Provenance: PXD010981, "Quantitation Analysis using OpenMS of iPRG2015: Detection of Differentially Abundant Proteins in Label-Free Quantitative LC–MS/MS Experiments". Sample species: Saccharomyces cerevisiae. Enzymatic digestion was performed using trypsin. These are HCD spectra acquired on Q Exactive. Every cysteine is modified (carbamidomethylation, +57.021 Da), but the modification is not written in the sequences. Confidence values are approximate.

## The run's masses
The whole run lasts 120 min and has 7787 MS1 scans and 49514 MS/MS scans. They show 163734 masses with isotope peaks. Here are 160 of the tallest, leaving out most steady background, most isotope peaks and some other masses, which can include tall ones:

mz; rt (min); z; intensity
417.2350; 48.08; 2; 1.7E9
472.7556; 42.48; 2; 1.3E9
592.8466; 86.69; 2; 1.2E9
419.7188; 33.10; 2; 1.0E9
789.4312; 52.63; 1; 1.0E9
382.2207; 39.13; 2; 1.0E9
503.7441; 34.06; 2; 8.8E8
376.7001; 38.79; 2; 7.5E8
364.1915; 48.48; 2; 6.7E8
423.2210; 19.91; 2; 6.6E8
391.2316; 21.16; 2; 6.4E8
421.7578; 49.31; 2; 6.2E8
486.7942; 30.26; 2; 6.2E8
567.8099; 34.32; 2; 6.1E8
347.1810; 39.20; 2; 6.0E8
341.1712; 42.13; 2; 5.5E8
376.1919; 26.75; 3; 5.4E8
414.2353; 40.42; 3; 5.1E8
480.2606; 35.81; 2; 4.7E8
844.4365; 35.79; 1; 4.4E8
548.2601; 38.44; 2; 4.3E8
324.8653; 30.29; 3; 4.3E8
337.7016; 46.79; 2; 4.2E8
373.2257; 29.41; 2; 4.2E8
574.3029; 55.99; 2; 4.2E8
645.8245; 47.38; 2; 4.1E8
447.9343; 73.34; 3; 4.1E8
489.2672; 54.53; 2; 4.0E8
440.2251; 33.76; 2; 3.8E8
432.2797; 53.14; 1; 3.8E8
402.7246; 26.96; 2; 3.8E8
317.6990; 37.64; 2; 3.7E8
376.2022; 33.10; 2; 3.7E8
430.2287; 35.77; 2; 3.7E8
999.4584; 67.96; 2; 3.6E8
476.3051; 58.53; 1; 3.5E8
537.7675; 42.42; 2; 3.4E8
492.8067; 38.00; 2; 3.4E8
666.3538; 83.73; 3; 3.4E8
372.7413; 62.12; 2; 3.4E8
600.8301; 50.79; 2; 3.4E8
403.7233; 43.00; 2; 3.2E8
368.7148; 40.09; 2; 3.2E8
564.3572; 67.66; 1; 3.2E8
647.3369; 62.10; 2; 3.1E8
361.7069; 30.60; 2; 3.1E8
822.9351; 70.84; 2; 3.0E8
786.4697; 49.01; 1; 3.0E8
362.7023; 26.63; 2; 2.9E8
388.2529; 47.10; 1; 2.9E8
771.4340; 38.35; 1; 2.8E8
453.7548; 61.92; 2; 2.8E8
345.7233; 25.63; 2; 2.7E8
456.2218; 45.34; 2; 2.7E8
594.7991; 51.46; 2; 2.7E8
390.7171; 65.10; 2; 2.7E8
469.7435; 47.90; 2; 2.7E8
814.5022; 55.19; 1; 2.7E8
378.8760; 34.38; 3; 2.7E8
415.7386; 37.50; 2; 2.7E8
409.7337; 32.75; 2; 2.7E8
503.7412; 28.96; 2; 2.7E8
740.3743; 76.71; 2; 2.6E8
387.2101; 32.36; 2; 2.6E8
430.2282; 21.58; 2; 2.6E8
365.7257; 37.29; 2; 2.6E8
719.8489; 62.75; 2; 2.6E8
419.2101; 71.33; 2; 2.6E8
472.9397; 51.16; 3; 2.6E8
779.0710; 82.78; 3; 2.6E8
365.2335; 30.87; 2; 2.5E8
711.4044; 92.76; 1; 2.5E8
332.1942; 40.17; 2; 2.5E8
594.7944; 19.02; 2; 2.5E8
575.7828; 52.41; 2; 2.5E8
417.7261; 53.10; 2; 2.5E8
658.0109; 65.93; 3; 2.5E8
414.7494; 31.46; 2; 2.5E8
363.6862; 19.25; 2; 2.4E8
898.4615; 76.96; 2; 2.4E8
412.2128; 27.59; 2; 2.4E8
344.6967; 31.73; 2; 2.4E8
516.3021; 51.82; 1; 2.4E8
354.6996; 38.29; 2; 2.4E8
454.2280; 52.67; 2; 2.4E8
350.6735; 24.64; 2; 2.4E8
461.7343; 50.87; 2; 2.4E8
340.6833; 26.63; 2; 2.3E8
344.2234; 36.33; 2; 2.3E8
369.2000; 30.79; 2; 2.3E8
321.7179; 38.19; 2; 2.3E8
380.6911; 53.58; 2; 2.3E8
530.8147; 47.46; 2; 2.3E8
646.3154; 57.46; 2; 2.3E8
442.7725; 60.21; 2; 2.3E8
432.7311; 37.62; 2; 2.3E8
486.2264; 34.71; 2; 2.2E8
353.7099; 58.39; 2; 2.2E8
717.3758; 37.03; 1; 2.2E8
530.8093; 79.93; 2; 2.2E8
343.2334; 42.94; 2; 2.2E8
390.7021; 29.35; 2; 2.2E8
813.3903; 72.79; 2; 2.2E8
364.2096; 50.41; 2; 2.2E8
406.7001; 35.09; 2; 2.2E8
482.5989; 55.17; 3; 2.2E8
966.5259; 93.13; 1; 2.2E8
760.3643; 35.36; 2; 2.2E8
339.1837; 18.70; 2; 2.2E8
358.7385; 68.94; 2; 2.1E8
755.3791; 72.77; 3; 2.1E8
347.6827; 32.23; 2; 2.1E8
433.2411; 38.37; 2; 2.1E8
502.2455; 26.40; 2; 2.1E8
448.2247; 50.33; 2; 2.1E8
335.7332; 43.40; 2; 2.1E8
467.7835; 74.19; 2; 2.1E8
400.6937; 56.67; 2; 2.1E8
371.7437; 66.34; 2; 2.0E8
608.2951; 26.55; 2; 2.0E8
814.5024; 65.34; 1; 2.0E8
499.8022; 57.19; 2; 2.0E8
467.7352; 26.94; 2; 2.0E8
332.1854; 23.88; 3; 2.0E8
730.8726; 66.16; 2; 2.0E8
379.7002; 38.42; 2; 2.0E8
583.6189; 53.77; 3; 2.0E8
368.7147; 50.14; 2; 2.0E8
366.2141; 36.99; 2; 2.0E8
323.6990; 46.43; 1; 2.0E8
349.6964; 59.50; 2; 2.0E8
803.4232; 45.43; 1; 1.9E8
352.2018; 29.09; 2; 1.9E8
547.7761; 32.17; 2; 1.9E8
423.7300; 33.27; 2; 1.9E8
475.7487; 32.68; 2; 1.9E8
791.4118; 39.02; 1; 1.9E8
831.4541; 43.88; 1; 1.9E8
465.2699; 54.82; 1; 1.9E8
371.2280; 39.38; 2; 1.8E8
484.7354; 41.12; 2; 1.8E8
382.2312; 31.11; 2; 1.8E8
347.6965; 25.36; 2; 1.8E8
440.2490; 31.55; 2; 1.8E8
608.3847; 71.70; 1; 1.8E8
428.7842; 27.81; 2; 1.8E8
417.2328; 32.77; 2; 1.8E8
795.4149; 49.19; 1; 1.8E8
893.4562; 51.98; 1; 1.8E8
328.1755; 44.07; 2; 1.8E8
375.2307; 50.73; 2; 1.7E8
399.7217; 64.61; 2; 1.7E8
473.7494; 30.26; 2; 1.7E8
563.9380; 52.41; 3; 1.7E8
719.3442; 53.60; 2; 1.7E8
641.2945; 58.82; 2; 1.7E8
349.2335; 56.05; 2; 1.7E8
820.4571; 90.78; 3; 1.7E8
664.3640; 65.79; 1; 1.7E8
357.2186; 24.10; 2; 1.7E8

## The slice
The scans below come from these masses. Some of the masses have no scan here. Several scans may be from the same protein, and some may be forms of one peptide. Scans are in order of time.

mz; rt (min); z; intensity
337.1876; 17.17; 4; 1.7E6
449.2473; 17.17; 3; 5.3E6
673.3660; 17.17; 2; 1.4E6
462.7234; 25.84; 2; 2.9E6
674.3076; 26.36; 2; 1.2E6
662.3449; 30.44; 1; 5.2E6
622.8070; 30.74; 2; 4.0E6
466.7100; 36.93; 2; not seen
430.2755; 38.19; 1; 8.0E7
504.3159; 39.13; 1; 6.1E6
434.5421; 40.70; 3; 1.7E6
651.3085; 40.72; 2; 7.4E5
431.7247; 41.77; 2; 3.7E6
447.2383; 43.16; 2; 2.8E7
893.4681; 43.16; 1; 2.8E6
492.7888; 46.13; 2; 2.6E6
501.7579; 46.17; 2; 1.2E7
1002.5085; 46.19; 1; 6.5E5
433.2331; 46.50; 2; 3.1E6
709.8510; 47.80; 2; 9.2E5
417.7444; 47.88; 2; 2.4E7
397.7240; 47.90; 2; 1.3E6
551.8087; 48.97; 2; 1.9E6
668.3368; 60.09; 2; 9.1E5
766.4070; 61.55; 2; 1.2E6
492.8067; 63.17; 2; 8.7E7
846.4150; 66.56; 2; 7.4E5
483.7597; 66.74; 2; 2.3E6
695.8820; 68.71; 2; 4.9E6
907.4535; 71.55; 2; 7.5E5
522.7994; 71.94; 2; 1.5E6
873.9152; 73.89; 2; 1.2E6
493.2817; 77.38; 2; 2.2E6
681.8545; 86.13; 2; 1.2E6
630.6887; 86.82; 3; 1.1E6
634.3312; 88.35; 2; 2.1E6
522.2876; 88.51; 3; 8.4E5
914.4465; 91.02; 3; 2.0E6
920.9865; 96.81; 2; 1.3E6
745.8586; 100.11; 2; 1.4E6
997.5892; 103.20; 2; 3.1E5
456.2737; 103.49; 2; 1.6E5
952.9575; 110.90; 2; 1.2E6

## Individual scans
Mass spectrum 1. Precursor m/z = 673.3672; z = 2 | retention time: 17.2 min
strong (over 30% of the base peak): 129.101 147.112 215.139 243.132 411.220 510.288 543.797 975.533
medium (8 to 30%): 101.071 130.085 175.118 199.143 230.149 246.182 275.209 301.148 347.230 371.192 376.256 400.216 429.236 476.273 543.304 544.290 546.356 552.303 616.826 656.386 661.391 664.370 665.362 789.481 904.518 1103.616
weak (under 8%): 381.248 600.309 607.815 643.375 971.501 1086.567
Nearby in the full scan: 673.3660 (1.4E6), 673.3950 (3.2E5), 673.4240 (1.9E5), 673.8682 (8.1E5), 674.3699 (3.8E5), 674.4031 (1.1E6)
What it could be:
1. LEQADKDAVTKK | confident, 99%
Source protein: Heat shock protein SSA2 (SSA2, P10592)
Annotation: immonium Q at 101.071, y1-H2O at 129.101, y1-NH3 at 130.085, y1 at 147.112, a2 at 215.139, int TK at 230.149, b2 at 243.132, y2 at 275.209, b3 at 371.192, y3 at 376.256, y10-H2O 2+ at 543.304, y10-NH3 2+ at 543.797, y5 at 546.356, y10 2+ at 552.303, b11 2+ at 600.309, y11-H2O 2+ at 607.815, y11 2+ at 616.826, y6-H2O at 643.375, y6 at 661.391, parent-H2O 2+ at 664.370, y7 at 789.481, y8 at 904.518, y9 at 975.533, y10-NH3 at 1086.567, y10 at 1103.616

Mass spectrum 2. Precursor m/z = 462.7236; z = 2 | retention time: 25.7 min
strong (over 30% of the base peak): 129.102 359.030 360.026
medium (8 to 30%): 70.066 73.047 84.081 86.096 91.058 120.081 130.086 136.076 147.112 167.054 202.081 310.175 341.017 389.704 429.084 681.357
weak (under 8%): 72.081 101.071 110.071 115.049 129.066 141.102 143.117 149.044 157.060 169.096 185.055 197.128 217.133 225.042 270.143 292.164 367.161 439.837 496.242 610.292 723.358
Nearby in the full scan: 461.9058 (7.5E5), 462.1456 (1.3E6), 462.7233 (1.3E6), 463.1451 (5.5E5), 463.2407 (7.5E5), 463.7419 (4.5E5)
What it could be:
1. SNLNADYK | confident, 99%
Source protein: eIF-2-alpha kinase activator GCN1 (GCN1, P33892)
Annotation: immonium K-NH3 at 84.081, immonium L/I at 86.096, y1-H2O at 129.102, y1-NH3 at 130.086, immonium Y at 136.076, y1 at 147.112, b2-NH3 at 185.055, b2 at 202.081, y2-H2O at 292.164, y2 at 310.175, y4 at 496.242, y5 at 610.292, y6 at 723.358

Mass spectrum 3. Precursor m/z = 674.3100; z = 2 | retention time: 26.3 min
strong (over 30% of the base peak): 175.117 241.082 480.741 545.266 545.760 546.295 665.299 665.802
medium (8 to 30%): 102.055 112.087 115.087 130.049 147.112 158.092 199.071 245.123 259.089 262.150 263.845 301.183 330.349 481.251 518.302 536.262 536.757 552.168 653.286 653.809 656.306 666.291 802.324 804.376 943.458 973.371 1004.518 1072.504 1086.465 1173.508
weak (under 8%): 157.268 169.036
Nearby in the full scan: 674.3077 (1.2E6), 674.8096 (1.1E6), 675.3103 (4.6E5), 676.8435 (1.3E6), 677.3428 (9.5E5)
What it could be:
1. [Acetyl]-SEEREENGISR | confident, 99%
Source protein: Protein NBA1 (NBA1, Q08229)
Annotation: a1 at 102.055, immonium R-NH3 at 112.087, b1 at 130.049, y1-NH3 at 158.092, y1 at 175.117, b2-H2O at 241.082, y2-NH3 at 245.123, b2 at 259.089, y2 at 262.150, y8 2+ at 480.741, y9-H2O 2+ at 536.262, y9-NH3 2+ at 536.757, y9 2+ at 545.266, y5 at 546.295, parent-H2O 2+ at 665.299, parent-NH3 2+ at 665.802, b6 at 802.324, y7 at 804.376, y8-NH3 at 943.458, b8 at 973.371, y9-NH3 at 1072.504, b9 at 1086.465, b10 at 1173.508

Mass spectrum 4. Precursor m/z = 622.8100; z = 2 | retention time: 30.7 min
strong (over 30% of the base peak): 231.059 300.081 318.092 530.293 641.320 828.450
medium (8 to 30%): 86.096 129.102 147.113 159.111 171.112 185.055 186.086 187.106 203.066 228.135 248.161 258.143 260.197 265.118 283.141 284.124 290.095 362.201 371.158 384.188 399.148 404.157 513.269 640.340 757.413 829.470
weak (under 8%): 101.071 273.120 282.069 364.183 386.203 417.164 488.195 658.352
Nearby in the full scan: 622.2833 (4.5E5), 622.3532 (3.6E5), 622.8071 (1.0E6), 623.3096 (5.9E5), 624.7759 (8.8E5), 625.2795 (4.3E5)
What it could be:
1. DDSVAVQPANTK | confident, 99%
Source protein: Protein PBP4 (PBP4, Q07362)
Annotation: immonium Q at 101.071, y1-H2O at 129.102, y1 at 147.113, int SV-CO at 159.111, int VA at 171.112, int AN at 186.086, int SV at 187.106, a2 at 203.066, int VQ at 228.135, b2 at 231.059, y2 at 248.161, int SVA at 258.143, int PAN at 283.141, a3 at 290.095, b3-H2O at 300.081, b3 at 318.092, y3 at 362.201, int PANT at 384.188, b4-H2O at 399.148, b4 at 417.164, b5 at 488.195, y5-NH3 at 513.269, y5 at 530.293, y6-H2O at 640.340, y6-NH3 at 641.320, y6 at 658.352, y7 at 757.413, y8 at 828.450

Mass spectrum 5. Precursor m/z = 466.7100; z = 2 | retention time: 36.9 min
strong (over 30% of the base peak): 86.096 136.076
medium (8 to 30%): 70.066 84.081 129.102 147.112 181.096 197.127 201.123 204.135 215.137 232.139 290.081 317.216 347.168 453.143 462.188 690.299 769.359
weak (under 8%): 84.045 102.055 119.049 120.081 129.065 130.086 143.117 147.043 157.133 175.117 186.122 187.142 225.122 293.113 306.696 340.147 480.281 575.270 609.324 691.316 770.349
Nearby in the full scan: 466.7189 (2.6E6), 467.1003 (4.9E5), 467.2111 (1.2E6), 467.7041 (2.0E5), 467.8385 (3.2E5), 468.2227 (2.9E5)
What it could be:
1. YCEYLGK | confident, 99%
Source protein: eIF-2-alpha kinase activator GCN1 (GCN1, P33892)
Annotation: immonium E-H2O at 84.045, immonium K-NH3 at 84.081, immonium L/I at 86.096, immonium E at 102.055, y1-H2O at 129.102, y1-NH3 at 130.086, immonium Y at 136.076, y1 at 147.112, y2-H2O at 186.122, y2 at 204.135, int CE at 290.081, int EY at 293.113, y3 at 317.216, b3 at 453.143, y4 at 480.281, y5 at 609.324, y6 at 769.359

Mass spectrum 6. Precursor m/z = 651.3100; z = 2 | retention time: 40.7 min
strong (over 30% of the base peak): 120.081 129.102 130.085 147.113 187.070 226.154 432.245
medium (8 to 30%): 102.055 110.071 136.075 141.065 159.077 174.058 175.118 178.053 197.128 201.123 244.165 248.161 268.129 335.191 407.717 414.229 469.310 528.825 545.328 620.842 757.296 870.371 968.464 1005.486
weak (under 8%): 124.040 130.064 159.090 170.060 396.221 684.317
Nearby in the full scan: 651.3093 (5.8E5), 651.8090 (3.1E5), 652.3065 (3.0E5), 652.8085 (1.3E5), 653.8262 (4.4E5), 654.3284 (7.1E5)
What it could be:
1. GEFDNGHLPSTK | confident, 99%
Source protein: Vacuolar protein sorting-associated protein 29 (VPS29, P38759)
Annotation: immonium E at 102.055, immonium H at 110.071, immonium F at 120.081, y1-H2O at 129.102, y1-NH3 at 130.085, y1 at 147.113, a2 at 159.077, b2 at 187.070, y2 at 248.161, y3 at 335.191, y4-H2O at 414.229, y4 at 432.245, y5 at 545.328, b7 at 757.296, b8 at 870.371, y9 at 968.464

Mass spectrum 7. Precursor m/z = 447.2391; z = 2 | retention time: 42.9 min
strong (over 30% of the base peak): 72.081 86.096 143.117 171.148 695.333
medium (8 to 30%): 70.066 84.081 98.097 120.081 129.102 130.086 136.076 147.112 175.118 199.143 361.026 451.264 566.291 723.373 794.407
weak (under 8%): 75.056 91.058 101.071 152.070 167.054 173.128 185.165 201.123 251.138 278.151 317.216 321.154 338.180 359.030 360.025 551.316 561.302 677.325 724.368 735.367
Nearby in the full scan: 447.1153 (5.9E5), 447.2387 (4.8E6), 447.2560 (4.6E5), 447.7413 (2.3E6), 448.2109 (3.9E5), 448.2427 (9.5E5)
What it could be:
1. VVEDLYR | confident, 99%
Source protein: Ribonucleoside-diphosphate reductase large chain 1 (RNR1, P21524)
Annotation: immonium V at 72.081, immonium L/I at 86.096, immonium Y at 136.076, a2 at 171.148, y1 at 175.118, b2 at 199.143, y2-NH3 at 321.154, y2 at 338.180, y3 at 451.264, y4 at 566.291, y5-H2O at 677.325, y5 at 695.333, y6 at 794.407

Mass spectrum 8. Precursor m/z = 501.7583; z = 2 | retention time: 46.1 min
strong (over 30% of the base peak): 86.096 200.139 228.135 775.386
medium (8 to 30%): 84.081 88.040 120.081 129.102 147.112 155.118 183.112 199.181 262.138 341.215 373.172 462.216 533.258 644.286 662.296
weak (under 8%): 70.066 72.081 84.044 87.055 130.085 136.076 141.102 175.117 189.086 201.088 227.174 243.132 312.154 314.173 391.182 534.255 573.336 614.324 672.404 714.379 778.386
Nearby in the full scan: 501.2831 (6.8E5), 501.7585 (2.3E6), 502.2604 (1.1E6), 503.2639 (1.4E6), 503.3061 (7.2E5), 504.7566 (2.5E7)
What it could be:
1. NLIEAAEDK | confident, 99%
Source protein: eIF-2-alpha kinase activator GCN1 (GCN1, P33892)
Annotation: immonium E-H2O at 84.044, immonium K-NH3 at 84.081, immonium L/I at 86.096, a1 at 87.055, immonium D at 88.040, y1-H2O at 129.102, y1-NH3 at 130.085, y1 at 147.112, int LI-CO at 199.181, a2 at 200.139, int EA at 201.088, int LI at 227.174, b2 at 228.135, int IE at 243.132, y2 at 262.138, b3 at 341.215, y3-H2O at 373.172, y3 at 391.182, y4 at 462.216, y5 at 533.258, y6-H2O at 644.286, y6 at 662.296, y7 at 775.386

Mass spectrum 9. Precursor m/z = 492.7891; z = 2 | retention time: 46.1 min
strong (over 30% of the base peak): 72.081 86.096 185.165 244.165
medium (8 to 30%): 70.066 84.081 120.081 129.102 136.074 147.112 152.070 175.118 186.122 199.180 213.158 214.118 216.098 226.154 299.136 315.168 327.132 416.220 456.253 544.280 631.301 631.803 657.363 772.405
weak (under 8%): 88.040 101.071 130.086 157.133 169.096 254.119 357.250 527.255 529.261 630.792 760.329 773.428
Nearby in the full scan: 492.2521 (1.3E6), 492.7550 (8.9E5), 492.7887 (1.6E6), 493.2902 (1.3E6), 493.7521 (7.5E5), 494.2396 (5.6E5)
What it could be:
1. LVTNVVDPK | probable, 90%
Source protein: Nucleoporin NUP188 (NUP188, P52593)
Annotation: immonium P at 70.066, immonium V at 72.081, immonium K-NH3 at 84.081, immonium L/I at 86.096, immonium D at 88.040, y1-H2O at 129.102, y1-NH3 at 130.086, y1 at 147.112, a2 at 185.165, int NV-CO at 186.122, b2 at 213.158, int NV at 214.118, int TN at 216.098, y2-H2O at 226.154, y2 at 244.165, int VTN at 315.168, y7 at 772.405

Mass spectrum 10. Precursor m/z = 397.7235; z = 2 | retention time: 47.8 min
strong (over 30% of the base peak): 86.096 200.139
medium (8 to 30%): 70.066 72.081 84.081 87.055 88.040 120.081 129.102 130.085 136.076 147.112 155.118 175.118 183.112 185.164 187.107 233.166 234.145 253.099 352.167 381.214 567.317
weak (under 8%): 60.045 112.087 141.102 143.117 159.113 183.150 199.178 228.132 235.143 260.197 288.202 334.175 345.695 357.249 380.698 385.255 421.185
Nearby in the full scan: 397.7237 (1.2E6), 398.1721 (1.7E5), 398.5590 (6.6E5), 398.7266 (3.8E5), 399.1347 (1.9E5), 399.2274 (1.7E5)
What it could be:
1. NISVFSK | probable, 90%
Source protein: tRNA (guanine(37)-N(1))-methyltransferase (TRM5, P38793)
Annotation: immonium S at 60.045, immonium V at 72.081, immonium K-NH3 at 84.081, immonium L/I at 86.096, a1 at 87.055, immonium F at 120.081, y1-H2O at 129.102, y1-NH3 at 130.085, y1 at 147.112, int SV-CO at 159.113, int SV at 187.107, a2 at 200.139, b2 at 228.132, y2 at 234.145, int SVF at 334.175, y3 at 381.214, y5 at 567.317

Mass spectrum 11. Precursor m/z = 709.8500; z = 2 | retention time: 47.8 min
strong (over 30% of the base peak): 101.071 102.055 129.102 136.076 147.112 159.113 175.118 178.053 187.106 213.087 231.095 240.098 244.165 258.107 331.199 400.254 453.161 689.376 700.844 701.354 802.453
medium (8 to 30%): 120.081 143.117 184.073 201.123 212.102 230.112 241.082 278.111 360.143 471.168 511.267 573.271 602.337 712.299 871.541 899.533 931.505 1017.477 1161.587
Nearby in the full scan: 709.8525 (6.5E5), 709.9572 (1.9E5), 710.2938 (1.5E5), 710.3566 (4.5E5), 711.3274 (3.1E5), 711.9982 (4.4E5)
What it could be:
1. QETEEISGTLSPK | confident, 99%
Source protein: Sorting nexin MVP1 (MVP1, P40959)
Annotation: a1 at 101.071, immonium E at 102.055, y1-H2O at 129.102, y1 at 147.112, int IS at 201.123, int ET-H2O at 213.087, a2 at 230.112, int ET at 231.095, b2-H2O at 240.098, b2-NH3 at 241.082, y2 at 244.165, b2 at 258.107, y3 at 331.199, b4-NH3 at 471.168, y7 at 689.376, parent-H2O 2+ at 700.844, y8 at 802.453, y9 at 931.505, y11 at 1161.587

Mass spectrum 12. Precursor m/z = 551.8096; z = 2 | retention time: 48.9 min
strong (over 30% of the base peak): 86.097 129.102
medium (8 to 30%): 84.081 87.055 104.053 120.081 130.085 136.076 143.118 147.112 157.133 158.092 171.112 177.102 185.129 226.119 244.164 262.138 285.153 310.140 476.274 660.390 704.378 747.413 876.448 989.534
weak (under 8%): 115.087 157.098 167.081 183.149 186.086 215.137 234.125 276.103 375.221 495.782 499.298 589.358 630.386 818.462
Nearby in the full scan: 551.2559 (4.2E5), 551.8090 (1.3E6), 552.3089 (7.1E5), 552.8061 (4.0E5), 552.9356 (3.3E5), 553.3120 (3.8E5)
What it could be:
1. LGNASAITIDK | confident, 99%
Source protein: Exocyst complex component EXO84 (EXO84, P38261)
Annotation: immonium K-NH3 at 84.081, immonium L/I at 86.097, immonium N at 87.055, y1-H2O at 129.102, y1-NH3 at 130.085, a2 at 143.118, y1 at 147.112, int AI-CO at 157.133, int NA-CO at 158.092, b2 at 171.112, int AI at 185.129, int NA at 186.086, int IT at 215.137, y2 at 262.138, b3 at 285.153, y3 at 375.221, y4 at 476.274, y5 at 589.358, y6 at 660.390, y7 at 747.413, y8 at 818.462, y10 at 989.534

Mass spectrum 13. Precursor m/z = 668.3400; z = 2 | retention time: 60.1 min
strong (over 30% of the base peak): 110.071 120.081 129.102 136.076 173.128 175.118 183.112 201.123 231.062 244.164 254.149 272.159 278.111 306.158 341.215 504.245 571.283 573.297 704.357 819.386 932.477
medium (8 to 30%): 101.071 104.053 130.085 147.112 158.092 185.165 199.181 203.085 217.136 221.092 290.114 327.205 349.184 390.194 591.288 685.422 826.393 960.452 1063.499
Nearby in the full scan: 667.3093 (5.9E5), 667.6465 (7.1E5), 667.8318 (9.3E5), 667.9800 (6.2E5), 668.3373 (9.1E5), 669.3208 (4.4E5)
What it could be:
1. LSAMIDSLNNEK at M+1 | confident, 99%
Source protein: Protein NBA1 (NBA1, Q08229)
Annotation: immonium M at 104.053, y1-H2O at 129.102, y1-NH3 at 130.085, y1 at 147.112, a2 at 173.128, b2-H2O at 183.112, b2 at 201.123, int AM at 203.085, a3 at 244.164, b3-H2O at 254.149, b3 at 272.159, int SAM at 290.114, y3 at 390.194, y4 at 504.245, y6 at 704.357, y7 at 819.386, y8 at 932.477, y9 at 1063.499

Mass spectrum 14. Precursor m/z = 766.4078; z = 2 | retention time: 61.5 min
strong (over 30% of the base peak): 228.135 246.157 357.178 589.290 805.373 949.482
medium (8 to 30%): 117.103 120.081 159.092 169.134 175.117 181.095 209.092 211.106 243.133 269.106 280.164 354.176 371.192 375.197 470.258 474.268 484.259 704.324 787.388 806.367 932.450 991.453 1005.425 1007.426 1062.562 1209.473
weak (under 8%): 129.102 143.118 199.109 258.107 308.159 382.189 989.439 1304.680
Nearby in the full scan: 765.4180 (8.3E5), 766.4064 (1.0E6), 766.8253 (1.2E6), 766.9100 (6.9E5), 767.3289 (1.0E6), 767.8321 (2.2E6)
What it could be:
1. VQELIPQQNTSFK | probable, 90%
Source protein: eIF-2-alpha kinase activator GCN1 (GCN1, P33892)
Annotation: immonium F at 120.081, y1-H2O at 129.102, b2-NH3 at 211.106, b2 at 228.135, y6-NH3 2+ at 354.176, b3 at 357.178, int QEL at 371.192, b4 at 470.258, y8-NH3 at 932.450, y8 at 949.482, y9 at 1062.562, y11 at 1304.680

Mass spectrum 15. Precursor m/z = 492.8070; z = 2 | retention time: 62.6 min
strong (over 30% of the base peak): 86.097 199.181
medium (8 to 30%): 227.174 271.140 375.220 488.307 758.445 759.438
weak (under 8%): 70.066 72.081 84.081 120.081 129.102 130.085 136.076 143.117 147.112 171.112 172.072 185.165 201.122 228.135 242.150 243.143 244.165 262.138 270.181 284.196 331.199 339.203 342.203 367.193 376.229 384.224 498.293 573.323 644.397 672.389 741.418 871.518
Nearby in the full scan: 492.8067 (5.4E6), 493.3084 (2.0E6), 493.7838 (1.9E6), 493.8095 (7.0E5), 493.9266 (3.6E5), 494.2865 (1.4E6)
What it could be:
1. LINGVILDK | confident, 99%
Source protein: T-complex protein 1 subunit epsilon (CCT5, P40413)
Annotation: immonium V at 72.081, immonium K-NH3 at 84.081, immonium L/I at 86.097, y1-H2O at 129.102, y1-NH3 at 130.085, y1 at 147.112, int NG at 172.072, a2 at 199.181, b2 at 227.174, int IN at 228.135, y2 at 262.138, int GVI at 270.181, int NGV at 271.140, int ILD at 342.203, y3 at 375.220, int INGV at 384.224, y4 at 488.307, y6 at 644.397, y7-NH3 at 741.418, y7 at 758.445, y8 at 871.518

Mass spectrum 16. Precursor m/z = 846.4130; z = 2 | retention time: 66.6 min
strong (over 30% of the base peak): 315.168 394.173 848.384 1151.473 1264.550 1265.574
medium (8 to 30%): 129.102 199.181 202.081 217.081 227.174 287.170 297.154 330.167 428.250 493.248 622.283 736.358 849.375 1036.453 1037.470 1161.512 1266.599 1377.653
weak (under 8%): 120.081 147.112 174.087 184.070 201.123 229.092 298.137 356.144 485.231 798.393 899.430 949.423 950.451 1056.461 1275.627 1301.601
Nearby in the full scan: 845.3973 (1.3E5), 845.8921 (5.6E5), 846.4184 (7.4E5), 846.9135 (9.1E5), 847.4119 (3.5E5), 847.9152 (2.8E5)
What it could be:
1. NSLLLDSTPEEVSCK | confident, 99%
Source protein: Nucleoporin NUP188 (NUP188, P52593)
Annotation: y1-H2O at 129.102, y1 at 147.112, a2 at 174.087, b2-H2O at 184.070, int LL-CO at 199.181, int SL at 201.123, b2 at 202.081, int LL at 227.174, a3 at 287.170, b3-H2O at 297.154, b3-NH3 at 298.137, b3 at 315.168, int PEE at 356.144, y3 at 394.173, b4 at 428.250, y4 at 493.248, y5 at 622.283, y7 at 848.384, y8 at 949.423, y9 at 1036.453, y10 at 1151.473, y11 at 1264.550, y12 at 1377.653

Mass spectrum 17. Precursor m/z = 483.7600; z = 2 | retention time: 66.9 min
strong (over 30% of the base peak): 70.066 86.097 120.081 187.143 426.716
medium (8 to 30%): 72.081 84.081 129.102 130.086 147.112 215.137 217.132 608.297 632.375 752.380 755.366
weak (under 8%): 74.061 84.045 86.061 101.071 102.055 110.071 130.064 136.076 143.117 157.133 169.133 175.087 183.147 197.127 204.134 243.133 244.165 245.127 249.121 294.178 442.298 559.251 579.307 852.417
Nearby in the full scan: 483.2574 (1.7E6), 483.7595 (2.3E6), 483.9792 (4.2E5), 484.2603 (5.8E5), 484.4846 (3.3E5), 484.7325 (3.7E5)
What it could be:
1. LPFNEAFK at M+1 | likely, 75%
Annotation: immonium P at 70.066, immonium E-H2O at 84.045, immonium K-NH3 at 84.081, immonium L/I at 86.097, immonium E at 102.055, immonium F at 120.081, y1-H2O at 129.102, y1-NH3 at 130.086, y1 at 147.112, a2 at 183.147, int PF-CO at 217.132, int PF at 245.127, y2 at 294.178, y7 2+ at 426.716, y5 at 608.297, y6 at 755.366, y7 at 852.417

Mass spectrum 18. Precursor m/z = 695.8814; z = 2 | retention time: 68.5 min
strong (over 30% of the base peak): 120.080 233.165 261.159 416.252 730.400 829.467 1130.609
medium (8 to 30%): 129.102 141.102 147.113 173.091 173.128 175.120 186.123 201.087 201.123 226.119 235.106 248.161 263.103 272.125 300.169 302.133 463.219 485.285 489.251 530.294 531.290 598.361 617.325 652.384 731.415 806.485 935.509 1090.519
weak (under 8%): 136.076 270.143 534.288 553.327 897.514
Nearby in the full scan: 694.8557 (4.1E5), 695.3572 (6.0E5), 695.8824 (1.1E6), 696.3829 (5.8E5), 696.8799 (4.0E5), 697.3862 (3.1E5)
What it could be:
1. FISDVVISNPATK | confident, 99%
Source protein: eIF-2-alpha kinase activator GCN1 (GCN1, P33892)
Annotation: immonium F at 120.080, y1-H2O at 129.102, y1 at 147.113, int AT at 173.091, int IS-CO at 173.128, int IS at 201.123, a2 at 233.165, y2 at 248.161, b2 at 261.159, int PAT at 270.143, int SDV at 302.133, y4 at 416.252, b4 at 463.219, y5 at 530.294, y6 at 617.325, y7 at 730.400, y8 at 829.467, y11 at 1130.609

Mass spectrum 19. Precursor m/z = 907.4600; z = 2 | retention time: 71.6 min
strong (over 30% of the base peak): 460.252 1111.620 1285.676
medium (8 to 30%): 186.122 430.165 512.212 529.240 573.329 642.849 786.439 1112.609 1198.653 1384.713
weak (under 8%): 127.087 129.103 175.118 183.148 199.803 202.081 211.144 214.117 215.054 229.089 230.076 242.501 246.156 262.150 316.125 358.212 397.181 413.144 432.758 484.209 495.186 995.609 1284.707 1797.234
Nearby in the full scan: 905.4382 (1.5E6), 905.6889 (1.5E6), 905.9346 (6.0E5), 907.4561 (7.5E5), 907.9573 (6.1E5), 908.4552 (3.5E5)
What it could be:
1. NSNNVSSPLDNVIPTSR | probable, 90%
Source protein: Protein MLF3 (MLF3, P32047)
Annotation: y1 at 175.118, int PL-CO at 183.148, int NV-CO at 186.122, b2 at 202.081, int PL at 211.144, int NV at 214.117, int DN at 230.076, y2 at 262.150, b3 at 316.125, b4-NH3 at 413.144, b4 at 430.165, y4 at 460.252, b5-NH3 at 512.212, b5 at 529.240, y5 at 573.329, y7 at 786.439, y10 at 1111.620, y11 at 1198.653, y12 at 1285.676

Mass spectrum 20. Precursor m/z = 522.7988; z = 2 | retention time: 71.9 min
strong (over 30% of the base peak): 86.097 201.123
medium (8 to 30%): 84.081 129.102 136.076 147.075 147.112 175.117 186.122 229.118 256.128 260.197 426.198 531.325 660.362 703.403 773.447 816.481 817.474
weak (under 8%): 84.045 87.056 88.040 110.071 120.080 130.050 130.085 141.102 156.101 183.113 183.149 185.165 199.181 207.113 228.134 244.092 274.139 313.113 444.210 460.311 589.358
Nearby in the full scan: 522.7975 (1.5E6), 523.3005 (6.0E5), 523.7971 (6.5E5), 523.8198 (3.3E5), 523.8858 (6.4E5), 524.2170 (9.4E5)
What it could be:
1. DIINESILK | confident, 99%
Source protein: Regulator of Ty1 transposition protein 103 (RTT103, Q05543)
Annotation: immonium E-H2O at 84.045, immonium K-NH3 at 84.081, immonium L/I at 86.097, immonium N at 87.056, a1 at 88.040, y1-H2O at 129.102, y1-NH3 at 130.085, y1 at 147.112, a2 at 201.123, int IN at 228.134, b2 at 229.118, int NE at 244.092, y2 at 260.197, int INES at 444.210, y4 at 460.311, y5 at 589.358, y6 at 703.403, y7 at 816.481

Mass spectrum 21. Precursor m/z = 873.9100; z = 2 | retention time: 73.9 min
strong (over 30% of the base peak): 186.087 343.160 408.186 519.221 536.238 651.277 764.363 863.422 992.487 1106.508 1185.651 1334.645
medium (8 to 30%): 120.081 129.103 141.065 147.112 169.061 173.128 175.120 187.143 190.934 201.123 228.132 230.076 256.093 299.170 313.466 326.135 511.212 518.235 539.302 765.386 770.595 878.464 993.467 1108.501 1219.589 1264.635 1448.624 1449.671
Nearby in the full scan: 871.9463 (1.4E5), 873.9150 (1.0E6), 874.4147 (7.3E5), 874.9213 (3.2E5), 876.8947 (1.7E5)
What it could be:
1. ANINDLNEVLDQCTK | confident, 99%
Source protein: Exocyst complex component EXO84 (EXO84, P38261)
Annotation: y1-H2O at 129.103, y1 at 147.112, b2-NH3 at 169.061, b2 at 186.087, int NI at 228.132, int ND at 230.076, b3 at 299.170, int IND at 343.160, y3 at 408.186, b5-NH3 at 511.212, y4-H2O at 518.235, y4-NH3 at 519.221, y5 at 651.277, y6 at 764.363, y7 at 863.422, y8 at 992.487, y9 at 1106.508, y10 at 1219.589, y11 at 1334.645

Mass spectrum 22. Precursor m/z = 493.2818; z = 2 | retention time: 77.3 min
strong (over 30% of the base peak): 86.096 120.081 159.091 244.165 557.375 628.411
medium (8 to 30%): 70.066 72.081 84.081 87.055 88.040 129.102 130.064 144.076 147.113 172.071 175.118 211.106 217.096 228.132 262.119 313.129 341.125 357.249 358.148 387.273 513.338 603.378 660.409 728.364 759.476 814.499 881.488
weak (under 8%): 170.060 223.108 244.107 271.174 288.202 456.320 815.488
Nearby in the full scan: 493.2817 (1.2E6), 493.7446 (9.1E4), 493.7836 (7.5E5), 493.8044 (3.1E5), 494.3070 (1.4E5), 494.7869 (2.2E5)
What it could be:
1. NGWAGLVLR | confident, 99%
Source protein: eIF-2-alpha kinase activator GCN1 (GCN1, P33892)
Annotation: immonium V at 72.081, immonium L/I at 86.096, a1 at 87.055, a2 at 144.076, immonium W at 159.091, b2 at 172.071, y1 at 175.118, int GW at 244.107, y2-NH3 at 271.174, y2 at 288.202, b3-NH3 at 341.125, b3 at 358.148, y3 at 387.273, y5 at 557.375, y6 at 628.411, y7 at 814.499

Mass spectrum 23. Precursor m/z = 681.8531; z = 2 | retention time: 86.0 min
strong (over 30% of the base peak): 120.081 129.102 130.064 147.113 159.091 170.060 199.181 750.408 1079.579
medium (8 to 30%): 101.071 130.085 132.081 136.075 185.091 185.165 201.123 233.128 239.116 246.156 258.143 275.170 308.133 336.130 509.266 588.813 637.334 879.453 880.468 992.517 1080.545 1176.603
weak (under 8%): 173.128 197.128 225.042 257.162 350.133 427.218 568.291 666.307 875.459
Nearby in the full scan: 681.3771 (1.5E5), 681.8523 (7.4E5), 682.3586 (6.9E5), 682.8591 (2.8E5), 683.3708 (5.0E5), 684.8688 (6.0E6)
What it could be:
1. WPSLELQSFQK | confident, 99%
Source protein: Nucleoporin NUP188 (NUP188, P52593)
Annotation: immonium Q at 101.071, immonium F at 120.081, y1-H2O at 129.102, y1-NH3 at 130.085, y1 at 147.113, immonium W at 159.091, int SL-CO at 173.128, int PS at 185.091, int SL at 201.123, y2-H2O at 257.162, y2-NH3 at 258.143, y2 at 275.170, int PSLE at 427.218, y4 at 509.266, y10 2+ at 588.813, y5 at 637.334, y6 at 750.408, y7 at 879.453, y8 at 992.517, y9 at 1079.579, y10 at 1176.603

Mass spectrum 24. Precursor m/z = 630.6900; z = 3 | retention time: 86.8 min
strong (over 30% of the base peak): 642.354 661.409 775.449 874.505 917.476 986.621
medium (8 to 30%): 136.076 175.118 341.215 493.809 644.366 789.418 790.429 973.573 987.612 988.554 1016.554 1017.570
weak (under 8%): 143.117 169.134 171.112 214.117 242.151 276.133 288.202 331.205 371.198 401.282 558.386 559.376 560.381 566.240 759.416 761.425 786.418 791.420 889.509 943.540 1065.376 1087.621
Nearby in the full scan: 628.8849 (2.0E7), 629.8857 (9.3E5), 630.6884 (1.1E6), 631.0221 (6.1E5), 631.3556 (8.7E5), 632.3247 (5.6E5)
What it could be:
1. RVLSGEFQVVNPYLLR | confident, 99%
Source protein: Ribonucleoside-diphosphate reductase large chain 1 (RNR1, P21524) (or a close relative)
Annotation: immonium Y at 136.076, y1 at 175.118, int VN at 214.117, int FQ at 276.133, y2 at 288.202, y5 2+ at 331.205, y3 at 401.282, b6 at 642.354, y5-NH3 at 644.366, y5 at 661.409, a7 at 761.425, y6 at 775.449, b7 at 789.418, y7 at 874.505, b8 at 917.476, y8 at 973.573, a9 at 988.554, b9 at 1016.554

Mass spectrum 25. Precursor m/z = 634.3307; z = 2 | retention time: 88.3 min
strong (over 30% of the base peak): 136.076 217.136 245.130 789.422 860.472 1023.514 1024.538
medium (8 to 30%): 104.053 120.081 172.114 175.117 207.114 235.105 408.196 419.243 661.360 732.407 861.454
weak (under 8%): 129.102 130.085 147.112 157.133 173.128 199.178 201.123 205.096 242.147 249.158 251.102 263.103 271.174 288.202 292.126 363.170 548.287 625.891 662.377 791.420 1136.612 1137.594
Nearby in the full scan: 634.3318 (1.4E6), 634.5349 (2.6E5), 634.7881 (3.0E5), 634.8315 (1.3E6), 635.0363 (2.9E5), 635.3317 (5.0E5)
What it could be:
1. MLYAGALEMIR | confident, 99%
Source protein: Protein AIM7 (AIM7, Q12156)
Annotation: immonium M at 104.053, immonium Y at 136.076, y1 at 175.117, int YA-CO at 207.114, a2 at 217.136, int YA at 235.105, int GAL at 242.147, b2 at 245.130, y2-NH3 at 271.174, y2 at 288.202, int YAG at 292.126, b3 at 408.196, y3 at 419.243, y4 at 548.287, y5 at 661.360, y6 at 732.407, y7 at 789.422, y8 at 860.472, y9 at 1023.514, y10 at 1136.612

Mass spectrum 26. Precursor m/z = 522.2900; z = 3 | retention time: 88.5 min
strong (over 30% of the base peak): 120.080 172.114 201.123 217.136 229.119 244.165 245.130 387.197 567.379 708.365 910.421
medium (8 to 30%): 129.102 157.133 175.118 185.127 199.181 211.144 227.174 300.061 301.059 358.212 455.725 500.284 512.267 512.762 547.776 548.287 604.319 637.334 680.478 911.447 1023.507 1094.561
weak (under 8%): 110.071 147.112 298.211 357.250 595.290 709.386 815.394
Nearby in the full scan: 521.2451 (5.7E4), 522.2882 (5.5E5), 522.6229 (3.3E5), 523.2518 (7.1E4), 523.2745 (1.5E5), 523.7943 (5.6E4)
What it could be:
1. MLLLALSDAHIPDR | confident, 99%
Source protein: Vacuolar protein sorting-associated protein 29 (VPS29, P38759)
Annotation: immonium H at 110.071, int LA-CO at 157.133, y1 at 175.118, int LA at 185.127, int LL-CO at 199.181, int LS at 201.123, int IP at 211.144, a2 at 217.136, int LL at 227.174, b2 at 245.130, int LLA at 298.211, b3 at 358.212, y3 at 387.197, y8 2+ at 455.725, y4 at 500.284, y9 2+ at 512.267, y10 2+ at 547.776, y11 2+ at 604.319, y5 at 637.334, y6 at 708.365, y8 at 910.421, y9 at 1023.507, y10 at 1094.561

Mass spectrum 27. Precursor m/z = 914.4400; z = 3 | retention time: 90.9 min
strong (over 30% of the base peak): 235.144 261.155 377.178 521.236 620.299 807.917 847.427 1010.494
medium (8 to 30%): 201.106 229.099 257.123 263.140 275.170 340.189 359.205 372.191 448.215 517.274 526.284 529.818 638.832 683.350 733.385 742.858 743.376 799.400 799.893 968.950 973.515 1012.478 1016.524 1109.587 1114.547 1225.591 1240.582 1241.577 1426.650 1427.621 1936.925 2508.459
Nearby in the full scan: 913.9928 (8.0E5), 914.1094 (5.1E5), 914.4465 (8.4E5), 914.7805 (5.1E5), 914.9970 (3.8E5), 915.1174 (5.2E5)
What it could be: none found

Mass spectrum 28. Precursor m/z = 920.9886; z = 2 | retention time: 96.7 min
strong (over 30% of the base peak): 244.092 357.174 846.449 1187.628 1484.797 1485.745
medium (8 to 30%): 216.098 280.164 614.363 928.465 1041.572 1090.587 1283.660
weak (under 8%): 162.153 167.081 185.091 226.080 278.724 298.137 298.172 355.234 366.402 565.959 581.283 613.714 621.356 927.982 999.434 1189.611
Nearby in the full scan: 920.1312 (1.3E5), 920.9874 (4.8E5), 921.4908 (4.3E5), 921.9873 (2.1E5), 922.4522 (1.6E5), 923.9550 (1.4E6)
What it could be:
1. NELPSLPMLPSEATLTK | probable, 90%
Source protein: Protein NBA1 (NBA1, Q08229)
Annotation: int PS-H2O at 167.081, int PS at 185.091, a2 at 216.098, b2-H2O at 226.080, b2 at 244.092, b3 at 357.174, y8 at 846.449, y10 at 1090.587, y11 at 1187.628, y14 at 1484.797

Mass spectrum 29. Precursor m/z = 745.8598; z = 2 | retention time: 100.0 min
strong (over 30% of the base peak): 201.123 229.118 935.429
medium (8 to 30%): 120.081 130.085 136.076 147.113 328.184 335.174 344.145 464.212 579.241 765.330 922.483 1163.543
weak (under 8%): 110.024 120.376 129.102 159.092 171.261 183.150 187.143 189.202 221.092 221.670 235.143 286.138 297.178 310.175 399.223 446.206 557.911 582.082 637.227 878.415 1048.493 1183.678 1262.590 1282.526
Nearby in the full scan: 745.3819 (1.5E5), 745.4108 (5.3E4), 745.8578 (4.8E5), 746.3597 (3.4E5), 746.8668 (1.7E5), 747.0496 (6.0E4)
What it could be:
1. DLVDLGIWDEGMK | confident, 99%
Source protein: Ribonucleoside-diphosphate reductase large chain 1 (RNR1, P21524)
Annotation: y1-H2O at 129.102, y1-NH3 at 130.085, y1 at 147.113, immonium W at 159.092, a2 at 201.123, b2 at 229.118, int DLG at 286.138, b3-H2O at 310.175, b3 at 328.184, y3 at 335.174, int DLGI at 399.223, y4-H2O at 446.206, y4 at 464.212, y5 at 579.241, y6 at 765.330, y7 at 878.415, y8 at 935.429, y9 at 1048.493, y10 at 1163.543, y11 at 1262.590

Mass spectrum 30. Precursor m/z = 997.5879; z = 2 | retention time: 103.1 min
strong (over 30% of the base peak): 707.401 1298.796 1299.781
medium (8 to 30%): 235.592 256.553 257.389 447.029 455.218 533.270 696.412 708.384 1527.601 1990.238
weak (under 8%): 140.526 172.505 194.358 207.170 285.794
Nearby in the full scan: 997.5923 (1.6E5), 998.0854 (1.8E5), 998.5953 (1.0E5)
What it could be:
1. TPAANLKPFVSVITGPLIR | possible, 60%
Source protein: eIF-2-alpha kinase activator GCN1 (GCN1, P33892), if the peptide is right
Annotation: b5 at 455.218, b7 at 696.412, y12 at 1298.796

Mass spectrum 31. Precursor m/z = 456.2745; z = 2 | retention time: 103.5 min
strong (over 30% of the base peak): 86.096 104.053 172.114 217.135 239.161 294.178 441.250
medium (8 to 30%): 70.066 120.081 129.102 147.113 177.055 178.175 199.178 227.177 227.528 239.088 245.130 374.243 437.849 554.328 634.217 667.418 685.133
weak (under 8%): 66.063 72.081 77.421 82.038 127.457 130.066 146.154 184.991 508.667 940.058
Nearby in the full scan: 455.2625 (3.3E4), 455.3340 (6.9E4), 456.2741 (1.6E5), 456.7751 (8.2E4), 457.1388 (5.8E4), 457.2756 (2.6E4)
What it could be:
1. MLLLFFK | confident, 99%
Source protein: Defective in cullin neddylation protein 1 (DCN1, Q12395)
Annotation: immonium L/I at 86.096, immonium M at 104.053, immonium F at 120.081, y1-H2O at 129.102, y1 at 147.113, a2 at 217.135, b2 at 245.130, y2 at 294.178, int LLF at 374.243, y3 at 441.250, y4 at 554.328, y5 at 667.418

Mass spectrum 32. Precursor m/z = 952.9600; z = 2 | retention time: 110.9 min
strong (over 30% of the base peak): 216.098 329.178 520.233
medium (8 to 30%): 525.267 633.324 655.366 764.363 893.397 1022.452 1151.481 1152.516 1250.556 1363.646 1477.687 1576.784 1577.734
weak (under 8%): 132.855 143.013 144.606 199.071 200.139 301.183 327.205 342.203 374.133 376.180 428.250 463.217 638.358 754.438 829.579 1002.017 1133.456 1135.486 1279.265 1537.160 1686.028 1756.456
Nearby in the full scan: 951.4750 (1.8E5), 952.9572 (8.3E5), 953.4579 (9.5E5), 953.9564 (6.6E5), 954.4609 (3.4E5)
What it could be:
1. TNIVNLVEEEMLGSNDK | probable, 90%
Source protein: eIF-2-alpha kinase activator GCN1 (GCN1, P33892)
Annotation: b2-NH3 at 199.071, b2 at 216.098, a3 at 301.183, int NIV at 327.205, b3 at 329.178, int LVE at 342.203, int GSND at 374.133, y3 at 376.180, b4 at 428.250, y4 at 463.217, y5 at 520.233, b5-NH3 at 525.267, y6 at 633.324, b6-NH3 at 638.358, b6 at 655.366, b7 at 754.438, y7 at 764.363, y8 at 893.397, y9 at 1022.452, y10-H2O at 1133.456, y10 at 1151.481, y11 at 1250.556, y12 at 1363.646, y13 at 1477.687, y14 at 1576.784

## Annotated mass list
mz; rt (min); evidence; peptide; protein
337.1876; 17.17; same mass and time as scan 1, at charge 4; LEQADKDAVTKK; SSA2
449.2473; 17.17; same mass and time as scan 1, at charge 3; LEQADKDAVTKK; SSA2
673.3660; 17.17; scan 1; LEQADKDAVTKK; SSA2
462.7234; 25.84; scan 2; SNLNADYK; GCN1
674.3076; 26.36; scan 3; [Acetyl]-SEEREENGISR; NBA1
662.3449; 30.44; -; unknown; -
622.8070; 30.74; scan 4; DDSVAVQPANTK; PBP4
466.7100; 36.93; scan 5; YCEYLGK; GCN1
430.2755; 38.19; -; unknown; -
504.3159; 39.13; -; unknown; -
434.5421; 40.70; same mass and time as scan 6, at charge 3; GEFDNGHLPSTK; VPS29
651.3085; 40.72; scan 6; GEFDNGHLPSTK; VPS29
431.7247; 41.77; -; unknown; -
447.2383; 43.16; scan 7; VVEDLYR; RNR1
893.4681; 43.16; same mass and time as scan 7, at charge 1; VVEDLYR; RNR1
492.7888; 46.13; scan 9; LVTNVVDPK; NUP188
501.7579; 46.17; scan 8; NLIEAAEDK; GCN1
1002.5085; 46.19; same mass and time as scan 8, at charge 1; NLIEAAEDK; GCN1
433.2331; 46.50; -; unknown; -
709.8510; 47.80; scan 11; QETEEISGTLSPK; MVP1
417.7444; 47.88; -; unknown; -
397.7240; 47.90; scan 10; NISVFSK; TRM5
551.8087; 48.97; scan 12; LGNASAITIDK; EXO84
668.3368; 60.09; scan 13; LSAMIDSLNNEK at M+1; NBA1
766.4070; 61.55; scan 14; VQELIPQQNTSFK; GCN1
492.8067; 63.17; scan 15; LINGVILDK; CCT5
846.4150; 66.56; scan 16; NSLLLDSTPEEVSCK; NUP188
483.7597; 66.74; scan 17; LPFNEAFK at M+1 (uncertain); -
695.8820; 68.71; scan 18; FISDVVISNPATK; GCN1
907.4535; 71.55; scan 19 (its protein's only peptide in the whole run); NSNNVSSPLDNVIPTSR; MLF3 (rests on one peptide)
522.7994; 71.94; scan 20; DIINESILK; RTT103
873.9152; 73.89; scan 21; ANINDLNEVLDQCTK; EXO84
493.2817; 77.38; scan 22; NGWAGLVLR; GCN1
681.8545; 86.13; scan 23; WPSLELQSFQK; NUP188
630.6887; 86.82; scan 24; RVLSGEFQVVNPYLLR; RNR1 (or a close relative)
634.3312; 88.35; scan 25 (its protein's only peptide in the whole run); MLYAGALEMIR; AIM7 (rests on one peptide)
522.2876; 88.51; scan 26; MLLLALSDAHIPDR; VPS29
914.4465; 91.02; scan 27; unknown; -
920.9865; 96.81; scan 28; NELPSLPMLPSEATLTK; NBA1
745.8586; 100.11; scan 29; DLVDLGIWDEGMK; RNR1
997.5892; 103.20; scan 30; TPAANLKPFVSVITGPLIR (uncertain); GCN1, if the peptide is right
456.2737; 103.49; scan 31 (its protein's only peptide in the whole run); MLLLFFK; DCN1 (rests on one peptide)
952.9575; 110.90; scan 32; TNIVNLVEEEMLGSNDK; GCN1

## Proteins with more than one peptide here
- Scans 2, 5, 8, 14, 18, 22 and 32: 7 peptides of eIF-2-alpha kinase activator GCN1 (GCN1, P33892). These scans cover residues 91-103, 251-257, 387-394, 599-611, 650-658, 1371-1379 and 2373-2389 of its 2672 residues. Scan 30 may belong here too.
- Scans 3, 13 and 28: 3 peptides of Protein NBA1 (NBA1, Q08229). These scans cover residues 2-12, 20-31 and 128-144 of its 501 residues.
- Scans 6 and 26: 2 peptides of Vacuolar protein sorting-associated protein 29 (VPS29, P38759). These scans cover residues 1-14 and 63-74 of its 282 residues.
- Scans 7, 24 and 29: 3 peptides of Ribonucleoside-diphosphate reductase large chain 1 (RNR1, P21524). These scans cover residues 97-103 and 632-660 of its 888 residues. 1 of the peptides could also come from a close relative.
- Scans 9, 16 and 23: 3 peptides of Nucleoporin NUP188 (NUP188, P52593). These scans cover residues 597-605, 1001-1015 and 1134-1144 of its 1655 residues.
- Scans 12 and 21: 2 peptides of Exocyst complex component EXO84 (EXO84, P38261). These scans cover residues 192-202 and 248-262 of its 753 residues.